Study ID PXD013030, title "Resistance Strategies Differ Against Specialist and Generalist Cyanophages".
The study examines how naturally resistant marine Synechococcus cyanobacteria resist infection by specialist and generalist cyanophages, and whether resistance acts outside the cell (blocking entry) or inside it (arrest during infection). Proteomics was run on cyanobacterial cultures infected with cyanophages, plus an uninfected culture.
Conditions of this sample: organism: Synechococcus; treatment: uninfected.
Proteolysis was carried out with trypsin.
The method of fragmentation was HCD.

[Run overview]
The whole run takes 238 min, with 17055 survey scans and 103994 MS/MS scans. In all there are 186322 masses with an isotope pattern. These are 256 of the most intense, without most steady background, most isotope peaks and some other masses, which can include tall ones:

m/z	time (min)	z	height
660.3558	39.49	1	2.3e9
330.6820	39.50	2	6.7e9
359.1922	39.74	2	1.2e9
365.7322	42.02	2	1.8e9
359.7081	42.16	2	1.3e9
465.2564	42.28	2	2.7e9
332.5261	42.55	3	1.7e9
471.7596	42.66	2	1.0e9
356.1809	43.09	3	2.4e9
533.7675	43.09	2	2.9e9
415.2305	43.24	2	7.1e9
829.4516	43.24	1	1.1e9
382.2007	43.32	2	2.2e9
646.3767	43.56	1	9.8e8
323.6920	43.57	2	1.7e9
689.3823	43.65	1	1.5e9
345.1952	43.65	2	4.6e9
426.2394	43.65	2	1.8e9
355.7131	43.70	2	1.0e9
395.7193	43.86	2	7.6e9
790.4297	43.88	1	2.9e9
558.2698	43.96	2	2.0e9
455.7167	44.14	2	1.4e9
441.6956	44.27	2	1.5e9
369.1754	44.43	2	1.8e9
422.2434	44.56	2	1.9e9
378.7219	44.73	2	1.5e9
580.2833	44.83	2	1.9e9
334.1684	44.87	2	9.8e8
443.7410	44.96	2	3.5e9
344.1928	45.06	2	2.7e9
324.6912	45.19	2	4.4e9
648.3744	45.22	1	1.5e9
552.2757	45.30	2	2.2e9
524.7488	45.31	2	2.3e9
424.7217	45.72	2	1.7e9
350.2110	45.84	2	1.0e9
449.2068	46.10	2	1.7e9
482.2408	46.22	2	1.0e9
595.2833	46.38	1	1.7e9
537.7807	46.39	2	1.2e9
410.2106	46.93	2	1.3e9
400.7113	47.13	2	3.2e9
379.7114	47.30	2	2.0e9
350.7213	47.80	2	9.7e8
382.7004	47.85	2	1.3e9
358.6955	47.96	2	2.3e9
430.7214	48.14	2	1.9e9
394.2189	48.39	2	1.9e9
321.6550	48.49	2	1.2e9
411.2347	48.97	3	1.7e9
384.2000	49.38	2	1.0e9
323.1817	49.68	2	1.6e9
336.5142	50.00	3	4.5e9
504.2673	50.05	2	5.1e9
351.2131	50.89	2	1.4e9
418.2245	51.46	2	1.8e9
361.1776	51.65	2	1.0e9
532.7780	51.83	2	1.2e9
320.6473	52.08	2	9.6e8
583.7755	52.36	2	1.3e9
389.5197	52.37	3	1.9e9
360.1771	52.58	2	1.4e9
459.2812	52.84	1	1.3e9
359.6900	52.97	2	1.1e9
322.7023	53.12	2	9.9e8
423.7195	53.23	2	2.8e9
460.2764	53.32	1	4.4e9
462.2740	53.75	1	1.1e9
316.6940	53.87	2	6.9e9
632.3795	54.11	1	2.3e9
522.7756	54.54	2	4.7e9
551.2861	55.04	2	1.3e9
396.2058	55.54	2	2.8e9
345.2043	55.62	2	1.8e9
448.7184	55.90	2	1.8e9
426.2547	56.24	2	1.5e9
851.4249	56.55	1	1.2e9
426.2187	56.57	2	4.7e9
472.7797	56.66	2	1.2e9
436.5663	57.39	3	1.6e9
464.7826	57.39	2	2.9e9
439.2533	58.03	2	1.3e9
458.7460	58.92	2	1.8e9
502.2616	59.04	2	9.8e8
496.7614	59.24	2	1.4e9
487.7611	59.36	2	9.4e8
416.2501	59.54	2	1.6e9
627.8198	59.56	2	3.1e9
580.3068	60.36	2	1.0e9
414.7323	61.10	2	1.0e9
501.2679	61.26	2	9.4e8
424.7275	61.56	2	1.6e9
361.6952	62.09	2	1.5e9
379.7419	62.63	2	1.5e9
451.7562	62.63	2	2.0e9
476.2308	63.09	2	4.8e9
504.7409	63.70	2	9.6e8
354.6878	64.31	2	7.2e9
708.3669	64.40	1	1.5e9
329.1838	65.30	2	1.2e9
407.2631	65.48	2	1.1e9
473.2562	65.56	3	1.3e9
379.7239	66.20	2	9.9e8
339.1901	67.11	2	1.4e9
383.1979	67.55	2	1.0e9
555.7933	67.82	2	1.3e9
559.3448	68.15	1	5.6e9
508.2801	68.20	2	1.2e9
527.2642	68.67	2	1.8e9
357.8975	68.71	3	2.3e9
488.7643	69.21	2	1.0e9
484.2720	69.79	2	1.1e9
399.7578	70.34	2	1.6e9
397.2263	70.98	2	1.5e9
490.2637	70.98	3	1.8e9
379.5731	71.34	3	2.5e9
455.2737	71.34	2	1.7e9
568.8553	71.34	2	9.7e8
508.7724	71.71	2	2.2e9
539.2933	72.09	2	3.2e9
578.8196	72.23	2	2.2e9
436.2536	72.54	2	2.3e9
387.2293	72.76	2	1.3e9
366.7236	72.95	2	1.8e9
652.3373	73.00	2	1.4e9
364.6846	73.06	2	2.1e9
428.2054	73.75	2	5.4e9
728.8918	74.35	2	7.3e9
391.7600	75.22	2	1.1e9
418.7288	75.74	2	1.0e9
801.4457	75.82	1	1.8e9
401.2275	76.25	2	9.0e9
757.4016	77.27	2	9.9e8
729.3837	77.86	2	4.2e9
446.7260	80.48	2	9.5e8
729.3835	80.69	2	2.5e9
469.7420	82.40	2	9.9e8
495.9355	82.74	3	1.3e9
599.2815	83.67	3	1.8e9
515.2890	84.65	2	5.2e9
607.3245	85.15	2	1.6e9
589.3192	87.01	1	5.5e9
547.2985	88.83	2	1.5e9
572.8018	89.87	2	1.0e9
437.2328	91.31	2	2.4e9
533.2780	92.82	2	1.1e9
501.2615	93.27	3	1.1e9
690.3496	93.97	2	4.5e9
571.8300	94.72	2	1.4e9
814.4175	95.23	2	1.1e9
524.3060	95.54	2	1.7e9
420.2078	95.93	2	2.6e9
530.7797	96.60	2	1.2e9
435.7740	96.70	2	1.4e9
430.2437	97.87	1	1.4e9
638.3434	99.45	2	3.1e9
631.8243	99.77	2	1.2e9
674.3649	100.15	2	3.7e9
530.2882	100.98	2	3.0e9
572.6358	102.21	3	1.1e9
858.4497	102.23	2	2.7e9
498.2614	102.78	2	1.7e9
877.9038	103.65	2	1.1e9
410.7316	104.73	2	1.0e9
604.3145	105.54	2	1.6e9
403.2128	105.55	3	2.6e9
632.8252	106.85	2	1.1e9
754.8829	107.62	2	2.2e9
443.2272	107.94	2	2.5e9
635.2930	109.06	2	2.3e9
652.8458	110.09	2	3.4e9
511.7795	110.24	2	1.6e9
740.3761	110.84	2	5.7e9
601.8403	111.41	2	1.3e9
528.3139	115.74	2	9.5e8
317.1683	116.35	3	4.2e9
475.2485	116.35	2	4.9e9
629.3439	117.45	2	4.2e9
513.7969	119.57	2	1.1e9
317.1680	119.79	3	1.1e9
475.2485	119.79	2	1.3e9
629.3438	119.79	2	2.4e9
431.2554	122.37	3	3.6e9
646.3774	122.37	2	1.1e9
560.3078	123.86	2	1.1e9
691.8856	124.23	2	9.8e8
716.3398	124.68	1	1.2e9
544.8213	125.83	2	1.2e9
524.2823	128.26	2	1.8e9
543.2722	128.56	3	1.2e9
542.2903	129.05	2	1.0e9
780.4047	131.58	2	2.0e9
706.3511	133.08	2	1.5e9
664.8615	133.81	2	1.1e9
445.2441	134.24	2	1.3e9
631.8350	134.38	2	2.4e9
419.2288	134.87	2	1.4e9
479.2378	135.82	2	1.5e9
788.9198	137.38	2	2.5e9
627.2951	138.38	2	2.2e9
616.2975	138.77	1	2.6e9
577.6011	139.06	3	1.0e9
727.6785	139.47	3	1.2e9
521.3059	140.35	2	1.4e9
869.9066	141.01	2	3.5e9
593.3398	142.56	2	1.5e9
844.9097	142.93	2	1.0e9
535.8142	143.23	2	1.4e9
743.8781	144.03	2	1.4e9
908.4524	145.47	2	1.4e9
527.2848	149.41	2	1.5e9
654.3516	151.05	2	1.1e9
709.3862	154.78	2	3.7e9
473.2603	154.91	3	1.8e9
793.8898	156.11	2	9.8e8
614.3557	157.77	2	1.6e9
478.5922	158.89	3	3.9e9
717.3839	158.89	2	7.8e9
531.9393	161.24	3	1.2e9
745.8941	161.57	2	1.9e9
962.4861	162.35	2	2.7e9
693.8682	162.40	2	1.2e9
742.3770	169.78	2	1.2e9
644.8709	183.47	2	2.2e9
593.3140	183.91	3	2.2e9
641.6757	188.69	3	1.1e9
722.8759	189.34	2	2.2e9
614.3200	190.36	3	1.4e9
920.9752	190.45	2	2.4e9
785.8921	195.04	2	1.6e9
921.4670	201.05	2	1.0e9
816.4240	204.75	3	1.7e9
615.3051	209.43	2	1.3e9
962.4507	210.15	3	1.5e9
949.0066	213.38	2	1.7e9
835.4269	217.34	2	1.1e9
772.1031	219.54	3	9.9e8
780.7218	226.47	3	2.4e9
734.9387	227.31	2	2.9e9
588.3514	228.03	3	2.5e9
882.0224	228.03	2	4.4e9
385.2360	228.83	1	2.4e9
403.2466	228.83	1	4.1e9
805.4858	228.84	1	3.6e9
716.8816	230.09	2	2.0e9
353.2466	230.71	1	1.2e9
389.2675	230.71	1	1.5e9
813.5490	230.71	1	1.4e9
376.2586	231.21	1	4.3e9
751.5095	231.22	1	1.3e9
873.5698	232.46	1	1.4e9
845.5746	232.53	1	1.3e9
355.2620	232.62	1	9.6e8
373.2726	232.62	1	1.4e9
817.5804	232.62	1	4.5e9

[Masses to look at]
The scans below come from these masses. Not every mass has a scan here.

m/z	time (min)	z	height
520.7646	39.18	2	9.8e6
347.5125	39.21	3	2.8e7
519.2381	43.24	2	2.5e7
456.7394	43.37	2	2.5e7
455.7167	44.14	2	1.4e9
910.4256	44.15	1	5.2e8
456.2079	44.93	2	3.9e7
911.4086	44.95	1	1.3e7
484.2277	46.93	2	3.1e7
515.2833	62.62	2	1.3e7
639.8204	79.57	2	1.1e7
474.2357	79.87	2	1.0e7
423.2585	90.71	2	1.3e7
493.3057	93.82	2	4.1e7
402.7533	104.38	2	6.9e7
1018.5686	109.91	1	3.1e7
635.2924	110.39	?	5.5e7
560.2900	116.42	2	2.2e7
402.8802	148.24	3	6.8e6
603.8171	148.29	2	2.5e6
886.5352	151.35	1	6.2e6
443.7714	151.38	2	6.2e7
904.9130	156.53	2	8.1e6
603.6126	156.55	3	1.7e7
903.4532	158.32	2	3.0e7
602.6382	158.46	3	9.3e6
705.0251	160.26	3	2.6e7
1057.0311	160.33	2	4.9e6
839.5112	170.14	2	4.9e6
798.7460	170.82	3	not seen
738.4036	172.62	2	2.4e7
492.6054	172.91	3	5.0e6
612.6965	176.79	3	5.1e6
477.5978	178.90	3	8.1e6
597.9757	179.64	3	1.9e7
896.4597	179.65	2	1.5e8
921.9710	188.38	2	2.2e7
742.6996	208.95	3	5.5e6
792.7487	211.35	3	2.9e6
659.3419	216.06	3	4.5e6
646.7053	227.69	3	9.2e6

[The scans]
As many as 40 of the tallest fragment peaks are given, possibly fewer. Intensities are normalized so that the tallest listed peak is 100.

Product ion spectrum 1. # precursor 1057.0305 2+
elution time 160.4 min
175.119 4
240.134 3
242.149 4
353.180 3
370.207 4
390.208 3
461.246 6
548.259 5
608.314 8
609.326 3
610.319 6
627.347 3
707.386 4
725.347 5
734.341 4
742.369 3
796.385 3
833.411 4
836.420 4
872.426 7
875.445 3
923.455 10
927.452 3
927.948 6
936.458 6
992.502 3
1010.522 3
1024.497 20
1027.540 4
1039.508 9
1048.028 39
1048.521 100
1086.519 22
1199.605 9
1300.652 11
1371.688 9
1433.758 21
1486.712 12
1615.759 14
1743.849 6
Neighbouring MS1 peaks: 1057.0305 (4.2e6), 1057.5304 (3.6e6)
Best match: QLQKEDATIYSEVFATNR
Chance of being right: 0.99
Fragment assignments: 175.119 y1, 242.149 b2, 353.180 b3-NH3, 370.207 b3, 390.208 y3, 461.246 y4, 608.314 y5, 610.319 b5-NH3, 627.347 b5, 707.386 y6, 725.347 b6-NH3, 742.369 b6, 796.385 b7-NH3, 836.420 y7, 872.426 y15(2+), 923.455 y8, 927.452 y16-H2O(2+), 927.948 y16-NH3(2+), 936.458 y16(2+), 1010.522 b9-NH3, 1027.540 b9, 1048.028 p-H2O(2+), 1048.521 p-NH3(2+), 1086.519 y9, 1199.605 y10, 1300.652 y11, 1371.688 y12, 1486.712 y13, 1615.759 y14, 1743.849 y15

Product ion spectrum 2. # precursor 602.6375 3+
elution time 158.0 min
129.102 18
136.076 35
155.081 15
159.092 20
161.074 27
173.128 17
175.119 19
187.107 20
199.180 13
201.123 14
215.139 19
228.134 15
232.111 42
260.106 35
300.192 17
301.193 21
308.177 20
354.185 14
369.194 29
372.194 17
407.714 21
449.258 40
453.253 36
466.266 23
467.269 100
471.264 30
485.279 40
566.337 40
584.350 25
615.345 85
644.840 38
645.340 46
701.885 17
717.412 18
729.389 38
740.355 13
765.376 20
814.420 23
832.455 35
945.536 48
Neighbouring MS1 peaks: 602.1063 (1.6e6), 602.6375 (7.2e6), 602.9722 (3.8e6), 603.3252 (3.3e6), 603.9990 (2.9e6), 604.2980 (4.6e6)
Best match: SGYDQVSININPETIR
Chance of being right: 0.60
Fragment assignments: 136.076 immonium Y, 175.119 y1, 308.177 y5(2+), 615.345 y5, 729.389 y6

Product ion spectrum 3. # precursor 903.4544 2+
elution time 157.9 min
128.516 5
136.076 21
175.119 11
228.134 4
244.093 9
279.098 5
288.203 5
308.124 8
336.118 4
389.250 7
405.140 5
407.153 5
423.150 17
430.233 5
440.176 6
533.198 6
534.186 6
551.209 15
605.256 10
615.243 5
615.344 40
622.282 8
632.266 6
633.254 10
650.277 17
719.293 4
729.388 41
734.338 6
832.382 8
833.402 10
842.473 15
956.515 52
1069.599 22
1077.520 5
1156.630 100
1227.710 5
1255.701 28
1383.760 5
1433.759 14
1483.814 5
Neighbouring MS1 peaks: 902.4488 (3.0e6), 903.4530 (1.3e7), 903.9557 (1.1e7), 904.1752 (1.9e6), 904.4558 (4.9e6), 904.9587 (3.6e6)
Best match: SGYDQVSININPETIR
Chance of being right: 0.99
Fragment assignments: 136.076 immonium Y, 175.119 y1, 228.134 internal QV, 244.093 internal DQ, 279.098 internal YD, 288.203 y2, 308.124 b3, 336.118 internal GYD, 389.250 y3, 405.140 b4-H2O, 407.153 internal YDQ, 423.150 b4, 533.198 b5-H2O, 534.186 b5-NH3, 551.209 b5, 615.344 y5, 622.282 a6, 632.266 b6-H2O, 633.254 b6-NH3, 650.277 b6, 719.293 b7-H2O, 729.388 y6, 832.382 b8-H2O, 842.473 y7, 956.515 y8, 1069.599 y9, 1077.520 b10, 1156.630 y10, 1255.701 y11, 1383.760 y12

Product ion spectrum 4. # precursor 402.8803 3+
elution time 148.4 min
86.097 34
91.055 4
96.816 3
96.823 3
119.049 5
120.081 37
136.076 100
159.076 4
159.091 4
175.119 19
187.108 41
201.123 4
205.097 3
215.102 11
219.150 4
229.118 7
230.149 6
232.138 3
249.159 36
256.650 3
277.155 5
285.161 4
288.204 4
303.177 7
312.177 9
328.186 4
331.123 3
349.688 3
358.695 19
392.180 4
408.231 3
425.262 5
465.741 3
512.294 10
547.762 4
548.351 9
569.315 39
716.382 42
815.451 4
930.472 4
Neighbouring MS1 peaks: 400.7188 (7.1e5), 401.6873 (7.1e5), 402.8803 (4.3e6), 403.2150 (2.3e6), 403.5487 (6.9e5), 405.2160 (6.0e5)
Best match: YLDVFGSIHR
Chance of being right: 0.99
Fragment assignments: 86.097 immonium L/I, 120.081 immonium F, 136.076 immonium Y, 175.119 y1, 187.108 internal DV-CO, 201.123 internal SI, 205.097 internal FG, 215.102 internal DV, 229.118 internal LD, 249.159 a2, 256.650 y4(2+), 277.155 b2, 285.161 y5(2+), 312.177 y2, 328.186 internal LDV, 349.688 y6-H2O(2+), 358.695 y6(2+), 392.180 b3, 408.231 y7(2+), 425.262 y3, 465.741 y8(2+), 512.294 y4, 569.315 y5, 716.382 y6, 815.451 y7, 930.472 y8

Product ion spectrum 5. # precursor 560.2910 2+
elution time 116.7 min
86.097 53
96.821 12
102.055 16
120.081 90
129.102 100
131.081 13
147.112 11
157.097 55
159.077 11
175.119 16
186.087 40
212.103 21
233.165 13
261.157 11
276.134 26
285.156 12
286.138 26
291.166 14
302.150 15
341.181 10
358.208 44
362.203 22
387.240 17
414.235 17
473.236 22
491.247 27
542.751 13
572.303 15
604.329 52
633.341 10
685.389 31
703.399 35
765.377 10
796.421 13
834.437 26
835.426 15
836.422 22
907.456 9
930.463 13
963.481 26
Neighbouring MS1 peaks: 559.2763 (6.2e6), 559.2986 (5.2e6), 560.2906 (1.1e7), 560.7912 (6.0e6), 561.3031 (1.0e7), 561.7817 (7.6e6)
Best match: GVEMVLEASGK
Chance of being right: 0.99
Fragment assignments: 86.097 immonium L/I, 102.055 immonium E, 129.102 a2, 131.081 internal AS-CO, 147.112 y1, 157.097 b2, 159.077 internal AS, 286.138 b3, 291.166 y3, 362.203 y4, 473.236 y5-H2O, 491.247 y5, 604.329 y6, 685.389 y7-H2O, 703.399 y7, 834.437 y8, 963.481 y9

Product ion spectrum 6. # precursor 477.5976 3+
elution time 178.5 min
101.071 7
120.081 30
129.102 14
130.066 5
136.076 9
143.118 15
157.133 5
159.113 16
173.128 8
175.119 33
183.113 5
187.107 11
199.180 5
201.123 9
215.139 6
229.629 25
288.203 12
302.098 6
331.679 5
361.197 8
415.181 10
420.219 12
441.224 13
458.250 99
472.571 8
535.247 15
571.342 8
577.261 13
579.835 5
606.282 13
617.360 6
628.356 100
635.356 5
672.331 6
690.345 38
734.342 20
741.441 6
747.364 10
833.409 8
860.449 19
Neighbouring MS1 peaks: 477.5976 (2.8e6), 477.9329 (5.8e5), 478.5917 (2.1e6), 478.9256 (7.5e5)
Best match: FKDADLIGIPWR
Chance of being right: 0.99
Fragment assignments: 120.081 immonium F, 175.119 y1, 229.629 y3(2+), 302.098 internal DAD, 361.197 y2, 415.181 internal DADL, 441.224 y3-NH3, 458.250 y3, 577.261 b5, 628.356 y5, 672.331 b6-H2O, 690.345 b6, 741.441 y6, 860.449 b8

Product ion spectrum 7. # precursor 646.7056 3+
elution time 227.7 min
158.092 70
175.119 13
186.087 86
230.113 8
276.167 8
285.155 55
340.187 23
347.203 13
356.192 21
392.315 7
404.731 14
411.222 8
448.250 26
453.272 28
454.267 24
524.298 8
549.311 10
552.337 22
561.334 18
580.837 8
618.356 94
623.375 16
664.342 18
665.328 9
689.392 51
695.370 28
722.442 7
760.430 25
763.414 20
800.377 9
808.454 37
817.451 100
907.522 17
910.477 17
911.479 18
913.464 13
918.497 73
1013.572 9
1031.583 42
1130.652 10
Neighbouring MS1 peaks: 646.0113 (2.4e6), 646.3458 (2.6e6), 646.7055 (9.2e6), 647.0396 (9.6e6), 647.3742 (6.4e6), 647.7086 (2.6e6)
Best match: (cam)-GAVAPLELVLTGAAGLTATR
Chance of being right: 0.70
Fragment assignments: 158.092 a2, 175.119 y1, 186.087 b2, 230.113 internal TGA, 276.167 y2, 285.155 b3, 340.187 internal PLE, 347.203 y3, 356.192 b4, 411.222 internal APLE, 448.250 y4, 453.272 internal PLEL, 552.337 internal PLELV, 561.334 y5, 618.356 y6, 689.392 y7, 695.370 b7, 760.430 y8, 808.454 b8, 817.451 y9, 907.522 b9, 918.497 y10, 1013.572 y11-H2O, 1031.583 y11, 1130.652 y12

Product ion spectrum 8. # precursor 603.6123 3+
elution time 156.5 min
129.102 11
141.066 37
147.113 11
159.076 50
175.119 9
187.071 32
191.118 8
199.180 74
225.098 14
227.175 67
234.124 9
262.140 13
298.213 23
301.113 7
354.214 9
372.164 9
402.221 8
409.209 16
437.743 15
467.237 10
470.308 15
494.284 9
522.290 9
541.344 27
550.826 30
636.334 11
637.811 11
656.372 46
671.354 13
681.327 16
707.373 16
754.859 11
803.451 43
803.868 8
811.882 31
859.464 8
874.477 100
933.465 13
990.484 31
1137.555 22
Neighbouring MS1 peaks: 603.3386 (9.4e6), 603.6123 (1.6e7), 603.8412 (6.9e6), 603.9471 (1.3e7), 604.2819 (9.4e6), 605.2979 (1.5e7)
Best match: GENFSHFGPEANLFDK
Chance of being right: 0.99
Fragment assignments: 129.102 y1-H2O, 147.113 y1, 159.076 a2, 187.071 b2, 262.140 y2, 301.113 b3, 372.164 internal FSH, 409.209 y3, 467.237 y8(2+), 522.290 y4, 636.334 y5, 637.811 y11(2+), 681.327 y12(2+), 707.373 y6, 754.859 y13(2+), 811.882 y14(2+), 933.465 y8, 990.484 y9, 1137.555 y10

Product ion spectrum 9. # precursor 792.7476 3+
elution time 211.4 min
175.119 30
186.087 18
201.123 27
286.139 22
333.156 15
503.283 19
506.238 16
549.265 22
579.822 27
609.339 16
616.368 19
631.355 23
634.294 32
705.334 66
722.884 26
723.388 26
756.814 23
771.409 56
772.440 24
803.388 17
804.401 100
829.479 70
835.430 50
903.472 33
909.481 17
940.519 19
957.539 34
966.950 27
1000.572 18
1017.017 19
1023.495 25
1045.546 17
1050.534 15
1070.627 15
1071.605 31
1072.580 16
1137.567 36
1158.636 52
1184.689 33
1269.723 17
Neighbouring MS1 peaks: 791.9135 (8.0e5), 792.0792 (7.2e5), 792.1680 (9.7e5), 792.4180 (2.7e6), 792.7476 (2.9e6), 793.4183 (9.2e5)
Best match: SAKPPQPEPPPISFVVAQMAER
Chance of being right: 0.99
Fragment assignments: 175.119 y1, 201.123 internal IS, 506.238 y4, 549.265 internal PPQPE, 609.339 b6, 634.294 y5, 705.334 y6, 722.884 y13(2+), 723.388 y13(2+) 13C, 771.409 y14(2+), 804.401 y7, 835.430 b8, 903.472 y8, 1045.546 y19(2+), 1050.534 y9, 1137.567 y10

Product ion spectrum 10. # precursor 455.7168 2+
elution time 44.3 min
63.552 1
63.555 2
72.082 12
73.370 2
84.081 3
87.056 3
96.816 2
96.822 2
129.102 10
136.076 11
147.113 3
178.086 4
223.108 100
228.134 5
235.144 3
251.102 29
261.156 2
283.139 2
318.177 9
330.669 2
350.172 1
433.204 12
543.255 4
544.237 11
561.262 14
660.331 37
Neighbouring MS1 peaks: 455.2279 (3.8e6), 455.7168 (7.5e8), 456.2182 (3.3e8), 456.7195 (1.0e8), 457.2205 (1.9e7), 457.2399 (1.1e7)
Best match: SYVQDGNK
Chance of being right: 0.99
Fragment assignments: 72.082 immonium V, 84.081 immonium K-NH3, 87.056 immonium N, 129.102 y1-H2O, 136.076 immonium Y, 147.113 y1, 223.108 a2, 228.134 internal VQ, 251.102 b2, 261.156 y2, 318.177 y3, 330.669 y6(2+), 350.172 b3, 433.204 y4, 543.255 y5-H2O, 544.237 y5-NH3, 561.262 y5, 660.331 y6

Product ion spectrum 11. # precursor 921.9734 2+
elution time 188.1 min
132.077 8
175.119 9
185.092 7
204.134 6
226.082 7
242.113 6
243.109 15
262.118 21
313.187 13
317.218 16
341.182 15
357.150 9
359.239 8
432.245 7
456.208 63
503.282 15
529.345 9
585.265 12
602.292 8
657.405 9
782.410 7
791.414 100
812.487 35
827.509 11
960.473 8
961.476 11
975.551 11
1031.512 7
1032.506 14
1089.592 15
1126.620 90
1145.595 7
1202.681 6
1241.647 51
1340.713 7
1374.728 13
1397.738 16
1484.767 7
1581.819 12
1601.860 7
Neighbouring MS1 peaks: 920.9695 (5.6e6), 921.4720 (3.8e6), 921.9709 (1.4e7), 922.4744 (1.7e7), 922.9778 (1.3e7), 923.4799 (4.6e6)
Best match: FNPSGVDPSDAVQGLLAR
Chance of being right: 0.99
Fragment assignments: 175.119 y1, 185.092 internal PS, 242.113 internal PSG, 262.118 b2, 341.182 internal PSGV, 359.239 y3, 456.208 internal PSGVD, 529.345 y5, 585.265 b6-NH3, 602.292 b6, 657.405 y6, 782.410 y16-H2O(2+), 791.414 y16(2+), 827.509 y8, 1126.620 y11, 1241.647 y12, 1340.713 y13, 1397.738 y14, 1484.767 y15, 1581.819 y16

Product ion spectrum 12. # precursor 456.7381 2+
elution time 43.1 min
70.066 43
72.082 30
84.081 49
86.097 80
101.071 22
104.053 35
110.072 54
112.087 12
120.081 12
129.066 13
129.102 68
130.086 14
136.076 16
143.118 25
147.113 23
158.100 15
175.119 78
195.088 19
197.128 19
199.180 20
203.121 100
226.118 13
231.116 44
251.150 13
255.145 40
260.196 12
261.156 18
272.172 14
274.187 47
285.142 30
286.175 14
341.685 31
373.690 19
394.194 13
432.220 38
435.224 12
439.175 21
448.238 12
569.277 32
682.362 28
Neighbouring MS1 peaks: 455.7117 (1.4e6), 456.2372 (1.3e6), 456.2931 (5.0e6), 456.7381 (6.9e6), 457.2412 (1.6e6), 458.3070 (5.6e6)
Best match: MVLHGNNK
Chance of being right: 0.99
Fragment assignments: 72.082 immonium V, 84.081 immonium K-NH3, 86.097 immonium L/I, 104.053 immonium M, 110.072 immonium H, 129.102 y1-H2O, 130.086 y1-NH3, 147.113 y1, 195.088 internal HG, 203.121 a2, 231.116 b2, 251.150 internal LH, 261.156 y2, 285.142 y5(2+), 341.685 y6(2+), 432.220 y4, 569.277 y5, 682.362 y6

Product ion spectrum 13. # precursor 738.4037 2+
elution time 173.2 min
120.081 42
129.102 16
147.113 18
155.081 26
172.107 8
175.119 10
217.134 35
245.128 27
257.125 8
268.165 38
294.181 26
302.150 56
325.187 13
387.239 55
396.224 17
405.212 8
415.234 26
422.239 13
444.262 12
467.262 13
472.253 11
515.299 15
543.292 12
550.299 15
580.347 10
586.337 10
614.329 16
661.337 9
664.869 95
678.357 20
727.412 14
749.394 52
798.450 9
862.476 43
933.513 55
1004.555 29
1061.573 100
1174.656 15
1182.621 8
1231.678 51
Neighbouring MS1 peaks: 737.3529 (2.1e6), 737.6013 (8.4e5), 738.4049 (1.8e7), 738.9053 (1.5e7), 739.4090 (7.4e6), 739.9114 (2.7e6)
Best match: FPGLGAALAQQQFK
Chance of being right: 0.99
Fragment assignments: 120.081 immonium F, 129.102 y1-H2O, 147.113 y1, 155.081 internal PG, 217.134 a2, 245.128 b2, 257.125 internal QQ, 268.165 internal PGL, 294.181 y2, 302.150 b3, 325.187 internal PGLG, 387.239 a4, 396.224 internal PGLGA, 405.212 y3-NH3, 415.234 b4, 422.239 y3, 444.262 a5, 467.262 y8(2+), 472.253 b5, 515.299 a6, 543.292 b6, 550.299 y4, 586.337 a7, 614.329 b7, 664.869 y13(2+), 678.357 y5, 727.412 b8, 749.394 y6, 798.450 b9, 862.476 y7, 933.513 y8, 1004.555 y9, 1061.573 y10, 1174.656 y11, 1182.621 b12, 1231.678 y12

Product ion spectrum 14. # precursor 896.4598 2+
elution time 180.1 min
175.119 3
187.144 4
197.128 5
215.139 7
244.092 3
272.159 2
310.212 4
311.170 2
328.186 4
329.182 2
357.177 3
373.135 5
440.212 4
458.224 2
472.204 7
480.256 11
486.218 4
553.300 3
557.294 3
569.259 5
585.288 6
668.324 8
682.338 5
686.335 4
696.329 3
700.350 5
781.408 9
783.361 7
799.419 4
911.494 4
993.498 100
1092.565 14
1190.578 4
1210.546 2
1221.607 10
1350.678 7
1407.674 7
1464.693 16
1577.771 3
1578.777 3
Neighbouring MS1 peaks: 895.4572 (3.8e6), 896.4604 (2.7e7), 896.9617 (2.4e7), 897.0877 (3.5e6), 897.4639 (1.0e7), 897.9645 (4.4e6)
Best match: LTIGGEEVPLSTDGTFR
Chance of being right: 0.99
Fragment assignments: 175.119 y1, 187.144 a2, 197.128 b2-H2O, 215.139 b2, 244.092 internal GGE, 272.159 internal TIG, 310.212 b3-H2O, 329.182 internal TIGG, 357.177 internal IGGE, 373.135 internal GGEE, 440.212 y8-NH3(2+), 480.256 y4, 553.300 b6-H2O, 682.338 b7-H2O, 696.329 y6, 700.350 b7, 781.408 b8-H2O, 783.361 y7, 799.419 b8, 993.498 y9, 1092.565 y10, 1221.607 y11, 1407.674 y13, 1464.693 y14, 1577.771 y15, 1578.777 y15 13C

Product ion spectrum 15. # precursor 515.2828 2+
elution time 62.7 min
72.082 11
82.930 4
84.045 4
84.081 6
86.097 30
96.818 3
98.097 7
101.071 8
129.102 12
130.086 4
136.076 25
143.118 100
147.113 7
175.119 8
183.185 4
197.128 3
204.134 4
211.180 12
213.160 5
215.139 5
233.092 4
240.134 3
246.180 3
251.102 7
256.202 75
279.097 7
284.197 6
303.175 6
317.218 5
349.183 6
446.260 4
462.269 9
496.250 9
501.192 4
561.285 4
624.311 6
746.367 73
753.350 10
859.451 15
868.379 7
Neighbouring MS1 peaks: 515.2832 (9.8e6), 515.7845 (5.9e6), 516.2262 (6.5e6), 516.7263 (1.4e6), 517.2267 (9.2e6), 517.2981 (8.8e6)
Best match: (cam)-LIGQDEAVK
Chance of being right: 0.85
Fragment assignments: 72.082 immonium V, 84.045 immonium E-H2O, 84.081 immonium K-NH3, 86.097 immonium L/I, 101.071 immonium Q, 129.102 y1-H2O, 130.086 y1-NH3, 143.118 a1, 147.113 y1, 246.180 y2, 256.202 a2, 284.197 b2, 317.218 y3, 446.260 y4, 561.285 y5, 746.367 y7, 859.451 y8

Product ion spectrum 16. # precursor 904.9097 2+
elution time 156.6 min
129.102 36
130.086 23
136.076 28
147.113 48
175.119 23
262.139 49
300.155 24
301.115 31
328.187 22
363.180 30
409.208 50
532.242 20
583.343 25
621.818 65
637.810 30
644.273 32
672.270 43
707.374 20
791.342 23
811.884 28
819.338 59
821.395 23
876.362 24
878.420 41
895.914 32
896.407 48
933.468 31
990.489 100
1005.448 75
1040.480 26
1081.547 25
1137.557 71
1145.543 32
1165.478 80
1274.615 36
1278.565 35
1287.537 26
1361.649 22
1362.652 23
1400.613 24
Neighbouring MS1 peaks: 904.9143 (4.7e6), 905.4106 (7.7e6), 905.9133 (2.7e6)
The same neutral mass as scan 8, in a different charge state and at about the same time. The peaks in common include that scan's y2, y3, y6, y8, y9, y10, y11(2+) and y14(2+).
Best match: GENFSHFGPEANLFDK
Chance of being right: 0.90
Fragment assignments: 129.102 y1-H2O, 130.086 y1-NH3, 147.113 y1, 262.139 y2, 301.115 b3, 409.208 y3, 637.810 y11(2+), 644.273 b12(2+), 672.270 b6, 707.374 y6, 791.342 a7, 811.884 y14(2+), 819.338 b7, 876.362 b8, 895.914 p-H2O(2+), 896.407 p-NH3(2+), 933.468 y8, 990.489 y9, 1137.557 y10, 1274.615 y11, 1287.537 b12, 1361.649 y12, 1362.652 y12 13C, 1400.613 b13

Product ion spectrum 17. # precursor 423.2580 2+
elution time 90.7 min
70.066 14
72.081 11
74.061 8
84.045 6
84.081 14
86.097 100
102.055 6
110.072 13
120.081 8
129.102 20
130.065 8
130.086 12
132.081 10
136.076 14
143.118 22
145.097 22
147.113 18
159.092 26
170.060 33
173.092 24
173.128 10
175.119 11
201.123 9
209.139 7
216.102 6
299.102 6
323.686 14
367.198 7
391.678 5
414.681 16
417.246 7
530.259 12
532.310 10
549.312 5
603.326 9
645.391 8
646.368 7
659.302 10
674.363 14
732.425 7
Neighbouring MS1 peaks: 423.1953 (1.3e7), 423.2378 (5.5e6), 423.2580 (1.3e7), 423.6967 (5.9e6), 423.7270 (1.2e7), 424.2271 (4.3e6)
Best match: ISIGSIQK
Chance of being right: 0.99
Fragment assignments: 84.045 immonium Q-NH3, 84.081 immonium K-NH3, 86.097 immonium L/I, 129.102 y1-H2O, 130.086 y1-NH3, 147.113 y1, 173.128 a2, 201.123 b2, 532.310 y5, 645.391 y6, 732.425 y7

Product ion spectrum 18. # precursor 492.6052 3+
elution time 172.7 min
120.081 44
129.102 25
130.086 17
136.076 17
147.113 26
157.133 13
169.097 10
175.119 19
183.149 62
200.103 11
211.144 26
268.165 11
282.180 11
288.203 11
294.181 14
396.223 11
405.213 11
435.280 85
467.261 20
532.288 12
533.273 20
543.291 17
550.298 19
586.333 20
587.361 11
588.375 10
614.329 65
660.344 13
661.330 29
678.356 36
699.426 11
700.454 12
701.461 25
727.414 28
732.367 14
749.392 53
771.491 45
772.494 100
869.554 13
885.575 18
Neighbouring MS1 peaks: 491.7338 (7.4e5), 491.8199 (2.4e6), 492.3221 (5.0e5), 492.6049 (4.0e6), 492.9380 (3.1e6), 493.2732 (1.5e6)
The same neutral mass as scan 13, at another charge. Shared peaks include scan 13's b7, b8, y1, y2, y4, y5, y6 and y8(2+).
Best match: FPGLGAALAQQQFK
Chance of being right: 0.99
Fragment assignments: 120.081 immonium F, 129.102 y1-H2O, 130.086 y1-NH3, 147.113 y1, 200.103 internal AQ, 268.165 internal PGL, 294.181 y2, 396.223 internal PGLGA, 405.213 y3-NH3, 467.261 y8(2+), 532.288 y4-H2O, 533.273 y4-NH3, 543.291 b6, 550.298 y4, 586.333 a7, 614.329 b7, 661.330 y5-NH3, 678.356 y5, 727.414 b8, 732.367 y6-NH3, 749.392 y6

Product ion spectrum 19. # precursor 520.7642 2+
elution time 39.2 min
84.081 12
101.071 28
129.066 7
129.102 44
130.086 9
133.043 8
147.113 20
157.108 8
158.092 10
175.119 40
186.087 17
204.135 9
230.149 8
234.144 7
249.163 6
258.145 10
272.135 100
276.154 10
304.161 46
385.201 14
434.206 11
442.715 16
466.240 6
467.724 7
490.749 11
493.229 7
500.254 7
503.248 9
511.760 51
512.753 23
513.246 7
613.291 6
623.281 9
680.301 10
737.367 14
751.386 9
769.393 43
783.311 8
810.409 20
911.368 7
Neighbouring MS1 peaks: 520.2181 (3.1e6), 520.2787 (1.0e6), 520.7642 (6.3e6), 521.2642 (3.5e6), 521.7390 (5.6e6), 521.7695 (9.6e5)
Best match: RDPPRDER
Chance of being right: 0.99
Fragment assignments: 157.108 y1-H2O, 158.092 y1-NH3, 175.119 y1, 272.135 b2, 304.161 y2, 385.201 y6(2+), 442.715 y7(2+), 466.240 b4, 511.760 p-H2O(2+), 737.367 b6, 751.386 y6-H2O, 769.393 y6

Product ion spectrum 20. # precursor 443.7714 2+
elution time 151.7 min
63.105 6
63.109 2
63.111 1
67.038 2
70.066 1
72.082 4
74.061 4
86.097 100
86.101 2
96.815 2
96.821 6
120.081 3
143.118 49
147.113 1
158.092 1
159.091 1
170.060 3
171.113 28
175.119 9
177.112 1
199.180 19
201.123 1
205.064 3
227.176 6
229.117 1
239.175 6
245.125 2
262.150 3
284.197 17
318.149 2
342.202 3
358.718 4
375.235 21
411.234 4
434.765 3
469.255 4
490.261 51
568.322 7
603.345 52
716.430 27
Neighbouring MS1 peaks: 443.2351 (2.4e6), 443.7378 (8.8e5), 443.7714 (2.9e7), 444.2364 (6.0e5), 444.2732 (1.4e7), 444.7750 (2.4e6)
Best match: GLLLDLSR
Chance of being right: 0.99
Fragment assignments: 86.097 immonium L/I, 143.118 a2, 158.092 y1-NH3, 171.113 b2, 175.119 y1, 199.180 internal LL-CO, 201.123 internal LS, 227.176 internal LL, 229.117 internal LD, 245.125 y2-NH3, 262.150 y2, 284.197 b3, 342.202 internal LLD, 358.718 y6(2+), 375.235 y3, 434.765 p-H2O(2+), 490.261 y4, 603.345 y5, 716.430 y6

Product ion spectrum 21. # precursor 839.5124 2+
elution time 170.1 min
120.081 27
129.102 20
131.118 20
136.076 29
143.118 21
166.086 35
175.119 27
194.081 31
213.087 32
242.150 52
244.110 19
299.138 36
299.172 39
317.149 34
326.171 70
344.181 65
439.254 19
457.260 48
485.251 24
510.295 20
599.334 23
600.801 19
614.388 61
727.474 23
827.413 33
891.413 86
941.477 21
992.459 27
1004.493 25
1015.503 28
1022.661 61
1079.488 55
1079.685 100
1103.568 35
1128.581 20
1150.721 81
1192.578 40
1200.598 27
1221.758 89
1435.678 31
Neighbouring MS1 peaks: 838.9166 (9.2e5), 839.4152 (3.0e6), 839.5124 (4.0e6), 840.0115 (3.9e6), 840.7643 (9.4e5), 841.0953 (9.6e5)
Best match: ETLIAAGPVVLPELKK
Chance of being right: 0.90
Fragment assignments: 129.102 y1-H2O, 213.087 b2-H2O, 326.171 b3-H2O, 344.181 b3, 439.254 b4-H2O, 510.295 b5-H2O, 599.334 b6, 614.388 y5, 727.474 y6, 1022.661 y9, 1079.685 y10, 1150.721 y11, 1221.758 y12

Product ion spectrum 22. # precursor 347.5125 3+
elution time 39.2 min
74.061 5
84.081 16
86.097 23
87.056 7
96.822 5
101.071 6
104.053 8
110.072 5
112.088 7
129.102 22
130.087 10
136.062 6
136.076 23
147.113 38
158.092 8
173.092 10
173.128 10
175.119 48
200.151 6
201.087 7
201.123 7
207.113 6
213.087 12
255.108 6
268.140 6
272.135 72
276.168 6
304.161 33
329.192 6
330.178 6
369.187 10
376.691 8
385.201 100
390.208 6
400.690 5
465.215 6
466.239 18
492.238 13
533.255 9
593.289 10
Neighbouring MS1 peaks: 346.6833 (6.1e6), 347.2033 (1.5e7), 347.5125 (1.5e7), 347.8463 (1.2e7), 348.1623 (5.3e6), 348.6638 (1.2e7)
Same neutral mass as scan 19, at another charge and at about the same time. The peaks in common include scan 19's b2, b4, y1, y2 and y6(2+).
Best match: RDPPRDER
Chance of being right: 0.99
Fragment assignments: 112.088 immonium R-NH3, 158.092 y1-NH3, 175.119 y1, 213.087 internal DP, 255.108 b2-NH3, 272.135 b2, 304.161 y2, 369.187 b3, 376.691 y6-NH3(2+), 385.201 y6(2+), 466.239 b4

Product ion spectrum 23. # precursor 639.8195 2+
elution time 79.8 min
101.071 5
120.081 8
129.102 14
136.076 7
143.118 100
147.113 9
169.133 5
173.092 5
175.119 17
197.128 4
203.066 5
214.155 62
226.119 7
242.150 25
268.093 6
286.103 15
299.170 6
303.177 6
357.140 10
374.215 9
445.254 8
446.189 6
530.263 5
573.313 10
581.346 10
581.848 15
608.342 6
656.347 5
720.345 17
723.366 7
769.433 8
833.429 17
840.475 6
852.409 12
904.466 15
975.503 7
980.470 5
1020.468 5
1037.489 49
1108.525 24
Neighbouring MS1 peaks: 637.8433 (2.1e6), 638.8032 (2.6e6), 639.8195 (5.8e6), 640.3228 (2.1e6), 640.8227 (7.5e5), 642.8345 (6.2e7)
Best match: (cam)-LAGQEDNTFVK
Chance of being right: 0.75
Fragment assignments: 101.071 immonium Q, 120.081 immonium F, 129.102 y1-H2O, 143.118 a1, 147.113 y1, 214.155 a2, 242.150 b2, 299.170 b3, 608.342 y5, 723.366 y6, 852.409 y7, 980.470 y8, 1020.468 y9-NH3, 1037.489 y9, 1108.525 y10

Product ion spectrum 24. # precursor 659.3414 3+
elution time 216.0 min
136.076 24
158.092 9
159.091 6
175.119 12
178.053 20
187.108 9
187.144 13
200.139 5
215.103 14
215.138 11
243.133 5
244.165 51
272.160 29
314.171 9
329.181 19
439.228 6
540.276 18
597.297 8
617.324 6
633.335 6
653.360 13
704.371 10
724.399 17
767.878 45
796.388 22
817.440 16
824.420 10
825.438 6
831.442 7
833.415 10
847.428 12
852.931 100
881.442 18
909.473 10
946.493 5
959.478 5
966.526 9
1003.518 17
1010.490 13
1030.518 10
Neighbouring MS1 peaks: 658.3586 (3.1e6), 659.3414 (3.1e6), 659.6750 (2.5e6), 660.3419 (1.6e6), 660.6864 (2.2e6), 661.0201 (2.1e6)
Best match: K(cam)PLDFTAEALEAAATGWK
Chance of being right: 0.15
Alternatives: (cam)-KPLDFTAEALEAAATGWK, probability 0.10; KPLDFTAE(cam)ALEAAATGWK, probability 0.05; KPLD(cam)FTAEALEAAATGWK, probability 0.05
Fragment assignments for the leading candidate: 159.091 immonium W, 633.335 y6, 704.371 y7, 833.415 y8, 847.428 y16(2+), 946.493 y9, 959.478 b8, 1030.518 b9

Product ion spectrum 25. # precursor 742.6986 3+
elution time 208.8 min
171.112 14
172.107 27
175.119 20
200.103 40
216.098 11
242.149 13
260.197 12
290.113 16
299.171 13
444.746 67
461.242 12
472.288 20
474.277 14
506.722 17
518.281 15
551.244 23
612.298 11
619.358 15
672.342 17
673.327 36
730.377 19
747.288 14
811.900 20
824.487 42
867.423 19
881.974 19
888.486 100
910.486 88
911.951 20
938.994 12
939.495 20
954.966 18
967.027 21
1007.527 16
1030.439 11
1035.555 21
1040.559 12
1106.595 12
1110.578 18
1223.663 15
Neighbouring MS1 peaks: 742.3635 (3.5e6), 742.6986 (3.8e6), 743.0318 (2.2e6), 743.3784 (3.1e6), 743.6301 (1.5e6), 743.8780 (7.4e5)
Best match: GLFSAQYAEENHFLFPSLR
Chance of being right: 0.85
Fragment assignments: 171.112 b2, 175.119 y1, 472.288 y4, 619.358 y5, 730.377 y12(2+), 811.900 y13(2+), 867.423 y14-NH3(2+), 954.966 y16(2+)

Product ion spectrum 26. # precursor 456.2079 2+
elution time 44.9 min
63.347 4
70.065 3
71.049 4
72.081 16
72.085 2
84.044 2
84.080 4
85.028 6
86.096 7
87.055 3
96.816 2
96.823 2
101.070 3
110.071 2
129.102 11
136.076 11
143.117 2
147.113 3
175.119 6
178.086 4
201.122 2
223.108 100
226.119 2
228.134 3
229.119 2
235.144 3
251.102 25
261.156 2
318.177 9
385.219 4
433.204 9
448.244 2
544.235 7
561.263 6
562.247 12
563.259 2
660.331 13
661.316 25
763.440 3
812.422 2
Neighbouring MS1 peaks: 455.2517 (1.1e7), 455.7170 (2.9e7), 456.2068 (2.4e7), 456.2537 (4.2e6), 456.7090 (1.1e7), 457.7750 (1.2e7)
Compared with scan 10, this peptide measures about 0.98 Da heavier. Shared peaks include that scan's b2, y1, y2, y3 and y4. Shifted by that mass: scan 10's y5 to 562.247, y6 to 661.316.
Best match: SYVQ(deam)DGNK
Chance of being right: 0.98
Fragment assignments: 72.081 immonium V, 84.080 immonium K-NH3, 87.055 immonium N, 129.102 y1-H2O, 136.076 immonium Y, 147.113 y1, 201.122 internal VQ(deam)-CO, 223.108 a2, 229.119 internal VQ(deam), 251.102 b2, 261.156 y2, 318.177 y3, 433.204 y4, 544.235 y5-H2O, 562.247 y5, 661.316 y6

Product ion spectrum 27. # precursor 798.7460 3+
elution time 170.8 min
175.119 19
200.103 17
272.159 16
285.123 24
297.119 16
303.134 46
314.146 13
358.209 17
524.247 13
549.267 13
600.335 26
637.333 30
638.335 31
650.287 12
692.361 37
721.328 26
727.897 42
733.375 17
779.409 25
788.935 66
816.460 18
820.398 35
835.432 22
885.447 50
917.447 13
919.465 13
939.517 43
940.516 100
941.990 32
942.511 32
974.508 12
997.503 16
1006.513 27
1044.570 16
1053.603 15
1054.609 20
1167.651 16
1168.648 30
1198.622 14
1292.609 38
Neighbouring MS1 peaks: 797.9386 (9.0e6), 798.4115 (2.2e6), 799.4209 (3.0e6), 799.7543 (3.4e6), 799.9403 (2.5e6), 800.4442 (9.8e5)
Best match: SAKPPQPEPPPISFVVAQM(ox)AER picked at isotope +2
Chance of being right: 0.85
Fragment assignments: 175.119 y1, 650.287 y5, 721.328 y6, 779.409 y14(2+), 820.398 y7, 835.432 b8, 919.465 y8

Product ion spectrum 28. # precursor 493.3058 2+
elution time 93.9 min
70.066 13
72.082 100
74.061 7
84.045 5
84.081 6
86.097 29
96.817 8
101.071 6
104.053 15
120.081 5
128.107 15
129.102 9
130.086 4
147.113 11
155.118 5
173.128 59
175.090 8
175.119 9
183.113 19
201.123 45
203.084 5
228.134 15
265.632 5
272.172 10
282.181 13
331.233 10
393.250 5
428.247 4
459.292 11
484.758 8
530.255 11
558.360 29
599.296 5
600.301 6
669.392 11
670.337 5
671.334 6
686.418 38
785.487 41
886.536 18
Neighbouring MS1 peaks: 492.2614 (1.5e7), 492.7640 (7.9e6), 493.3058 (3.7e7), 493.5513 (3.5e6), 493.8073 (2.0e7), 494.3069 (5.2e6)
Best match: VTVQVQALK
Chance of being right: 0.99
Fragment assignments: 72.082 immonium V, 74.061 immonium T, 84.045 immonium Q-NH3, 84.081 immonium K-NH3, 86.097 immonium L/I, 101.071 immonium Q, 129.102 y1-H2O, 130.086 y1-NH3, 147.113 y1, 173.128 a2, 183.113 b2-H2O, 201.123 b2, 228.134 internal VQ, 282.181 b3-H2O, 331.233 y3, 393.250 y7(2+), 428.247 b4, 459.292 y4, 558.360 y5, 669.392 y6-NH3, 686.418 y6, 785.487 y7, 886.536 y8

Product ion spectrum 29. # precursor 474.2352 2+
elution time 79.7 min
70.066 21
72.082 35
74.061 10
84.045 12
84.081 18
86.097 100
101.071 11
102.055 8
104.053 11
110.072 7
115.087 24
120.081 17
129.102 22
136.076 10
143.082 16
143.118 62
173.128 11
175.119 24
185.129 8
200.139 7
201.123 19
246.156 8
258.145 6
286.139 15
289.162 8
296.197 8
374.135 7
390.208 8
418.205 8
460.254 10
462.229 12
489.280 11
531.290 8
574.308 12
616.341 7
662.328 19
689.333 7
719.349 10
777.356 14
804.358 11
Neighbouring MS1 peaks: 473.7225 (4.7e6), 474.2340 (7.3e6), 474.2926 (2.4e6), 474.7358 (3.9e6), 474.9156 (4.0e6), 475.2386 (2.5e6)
Best match: IDC(cam)VDGLR
Chance of being right: 0.90
Fragment assignments: 72.082 immonium V, 86.097 immonium L/I, 175.119 y1, 201.123 a2, 286.139 internal DGL, 460.254 y4, 719.349 y6

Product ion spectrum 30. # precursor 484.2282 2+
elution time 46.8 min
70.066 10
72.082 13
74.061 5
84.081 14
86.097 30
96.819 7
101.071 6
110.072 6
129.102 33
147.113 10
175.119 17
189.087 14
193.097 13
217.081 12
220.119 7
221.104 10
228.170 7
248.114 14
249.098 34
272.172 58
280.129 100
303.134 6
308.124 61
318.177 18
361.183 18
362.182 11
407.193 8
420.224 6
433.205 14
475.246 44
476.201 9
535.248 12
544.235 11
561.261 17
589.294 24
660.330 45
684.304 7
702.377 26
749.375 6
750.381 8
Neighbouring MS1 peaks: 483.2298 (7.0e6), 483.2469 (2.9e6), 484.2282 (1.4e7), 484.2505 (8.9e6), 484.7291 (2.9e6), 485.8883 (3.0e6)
Compared with scan 10, the neutral mass is about 57.02 Da heavier. Shared peaks include that scan's y1, y3, y4, y5 and y6. Moved by the same mass: that scan's b2 to 308.124, b3 to 407.193.
Best match: (cam)-SYVQDGNK
Chance of being right: 0.60
Fragment assignments: 72.082 immonium V, 84.081 immonium K-NH3, 101.071 immonium Q, 129.102 y1-H2O, 147.113 y1, 280.129 a2, 308.124 b2, 318.177 y3, 407.193 b3, 433.205 y4, 535.248 b4, 544.235 y5-NH3, 561.261 y5, 660.330 y6

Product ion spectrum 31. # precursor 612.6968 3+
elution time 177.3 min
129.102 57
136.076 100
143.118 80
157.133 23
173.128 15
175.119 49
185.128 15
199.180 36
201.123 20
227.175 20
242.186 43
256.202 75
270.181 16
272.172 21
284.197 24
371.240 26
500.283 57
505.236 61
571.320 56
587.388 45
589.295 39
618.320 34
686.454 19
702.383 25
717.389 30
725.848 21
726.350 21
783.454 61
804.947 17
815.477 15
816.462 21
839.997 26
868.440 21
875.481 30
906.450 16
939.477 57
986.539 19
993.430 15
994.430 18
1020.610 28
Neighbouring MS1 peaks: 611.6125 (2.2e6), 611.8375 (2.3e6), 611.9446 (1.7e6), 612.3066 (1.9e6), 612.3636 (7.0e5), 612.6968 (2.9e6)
Best match: LIGREFVGGGYVTVLVR picked at isotope +1
Chance of being right: 0.80
Fragment assignments: 136.076 immonium Y, 175.119 y1, 199.180 a2, 227.175 b2, 256.202 a3, 284.197 b3, 587.388 y5, 686.454 y6, 804.947 y15(2+), 815.477 b7, 986.539 b10

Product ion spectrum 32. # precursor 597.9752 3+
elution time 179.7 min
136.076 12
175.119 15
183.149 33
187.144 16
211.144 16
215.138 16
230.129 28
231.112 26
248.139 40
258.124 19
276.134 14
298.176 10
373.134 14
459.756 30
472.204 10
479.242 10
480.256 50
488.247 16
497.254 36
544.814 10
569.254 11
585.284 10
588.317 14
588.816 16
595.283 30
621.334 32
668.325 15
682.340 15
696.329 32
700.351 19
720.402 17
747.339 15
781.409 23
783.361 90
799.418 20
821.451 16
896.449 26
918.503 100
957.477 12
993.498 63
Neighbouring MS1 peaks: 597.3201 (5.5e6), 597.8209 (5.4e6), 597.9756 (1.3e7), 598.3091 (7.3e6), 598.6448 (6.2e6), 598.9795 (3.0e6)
Same neutral mass as scan 14, in a different charge state and at about the same time. The peaks in common include that scan's b2, b7, b8, y1, y4, y6, y7 and y9.
Best match: LTIGGEEVPLSTDGTFR
Chance of being right: 0.99
Fragment assignments: 175.119 y1, 183.149 internal PL-CO, 187.144 a2, 211.144 internal PL, 215.138 b2, 298.176 internal PLS, 373.134 internal GGEE, 480.256 y4, 488.247 y9-H2O(2+), 497.254 y9(2+), 595.283 y5, 682.340 b7-H2O, 696.329 y6, 700.351 b7, 781.409 b8-H2O, 783.361 y7, 799.418 b8, 896.449 y8, 993.498 y9

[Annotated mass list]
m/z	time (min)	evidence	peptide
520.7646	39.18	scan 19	RDPPRDER
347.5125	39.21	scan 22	RDPPRDER
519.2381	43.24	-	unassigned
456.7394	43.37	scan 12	MVLHGNNK
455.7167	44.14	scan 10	SYVQDGNK
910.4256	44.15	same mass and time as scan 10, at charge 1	SYVQDGNK
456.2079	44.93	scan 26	SYVQ(deam)DGNK
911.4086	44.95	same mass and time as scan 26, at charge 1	SYVQ(deam)DGNK
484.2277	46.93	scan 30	(cam)-SYVQDGNK (uncertain)
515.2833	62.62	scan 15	(cam)-LIGQDEAVK
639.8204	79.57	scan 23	(cam)-LAGQEDNTFVK (uncertain)
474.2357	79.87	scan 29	IDC(cam)VDGLR
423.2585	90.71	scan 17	ISIGSIQK
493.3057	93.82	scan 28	VTVQVQALK
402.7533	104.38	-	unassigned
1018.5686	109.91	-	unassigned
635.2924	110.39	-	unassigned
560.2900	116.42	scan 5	GVEMVLEASGK
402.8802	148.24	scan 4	YLDVFGSIHR
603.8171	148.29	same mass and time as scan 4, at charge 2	YLDVFGSIHR
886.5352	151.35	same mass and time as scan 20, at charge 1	GLLLDLSR
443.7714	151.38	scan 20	GLLLDLSR
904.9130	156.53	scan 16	GENFSHFGPEANLFDK
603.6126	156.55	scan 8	GENFSHFGPEANLFDK
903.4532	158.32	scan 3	SGYDQVSININPETIR
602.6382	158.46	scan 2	SGYDQVSININPETIR (uncertain)
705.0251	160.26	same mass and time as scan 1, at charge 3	QLQKEDATIYSEVFATNR
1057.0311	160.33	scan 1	QLQKEDATIYSEVFATNR
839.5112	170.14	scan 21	ETLIAAGPVVLPELKK
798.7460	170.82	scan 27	SAKPPQPEPPPISFVVAQM(ox)AER picked at isotope +2
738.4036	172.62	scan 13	FPGLGAALAQQQFK
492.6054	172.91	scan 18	FPGLGAALAQQQFK
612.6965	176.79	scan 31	LIGREFVGGGYVTVLVR picked at isotope +1 (uncertain)
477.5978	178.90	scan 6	FKDADLIGIPWR
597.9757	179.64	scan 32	LTIGGEEVPLSTDGTFR
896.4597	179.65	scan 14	LTIGGEEVPLSTDGTFR
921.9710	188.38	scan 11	FNPSGVDPSDAVQGLLAR
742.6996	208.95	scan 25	GLFSAQYAEENHFLFPSLR
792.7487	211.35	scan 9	SAKPPQPEPPPISFVVAQMAER
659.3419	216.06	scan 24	K(cam)PLDFTAEALEAAATGWK (only a guess)
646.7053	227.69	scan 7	(cam)-GAVAPLELVLTGAAGLTATR (uncertain)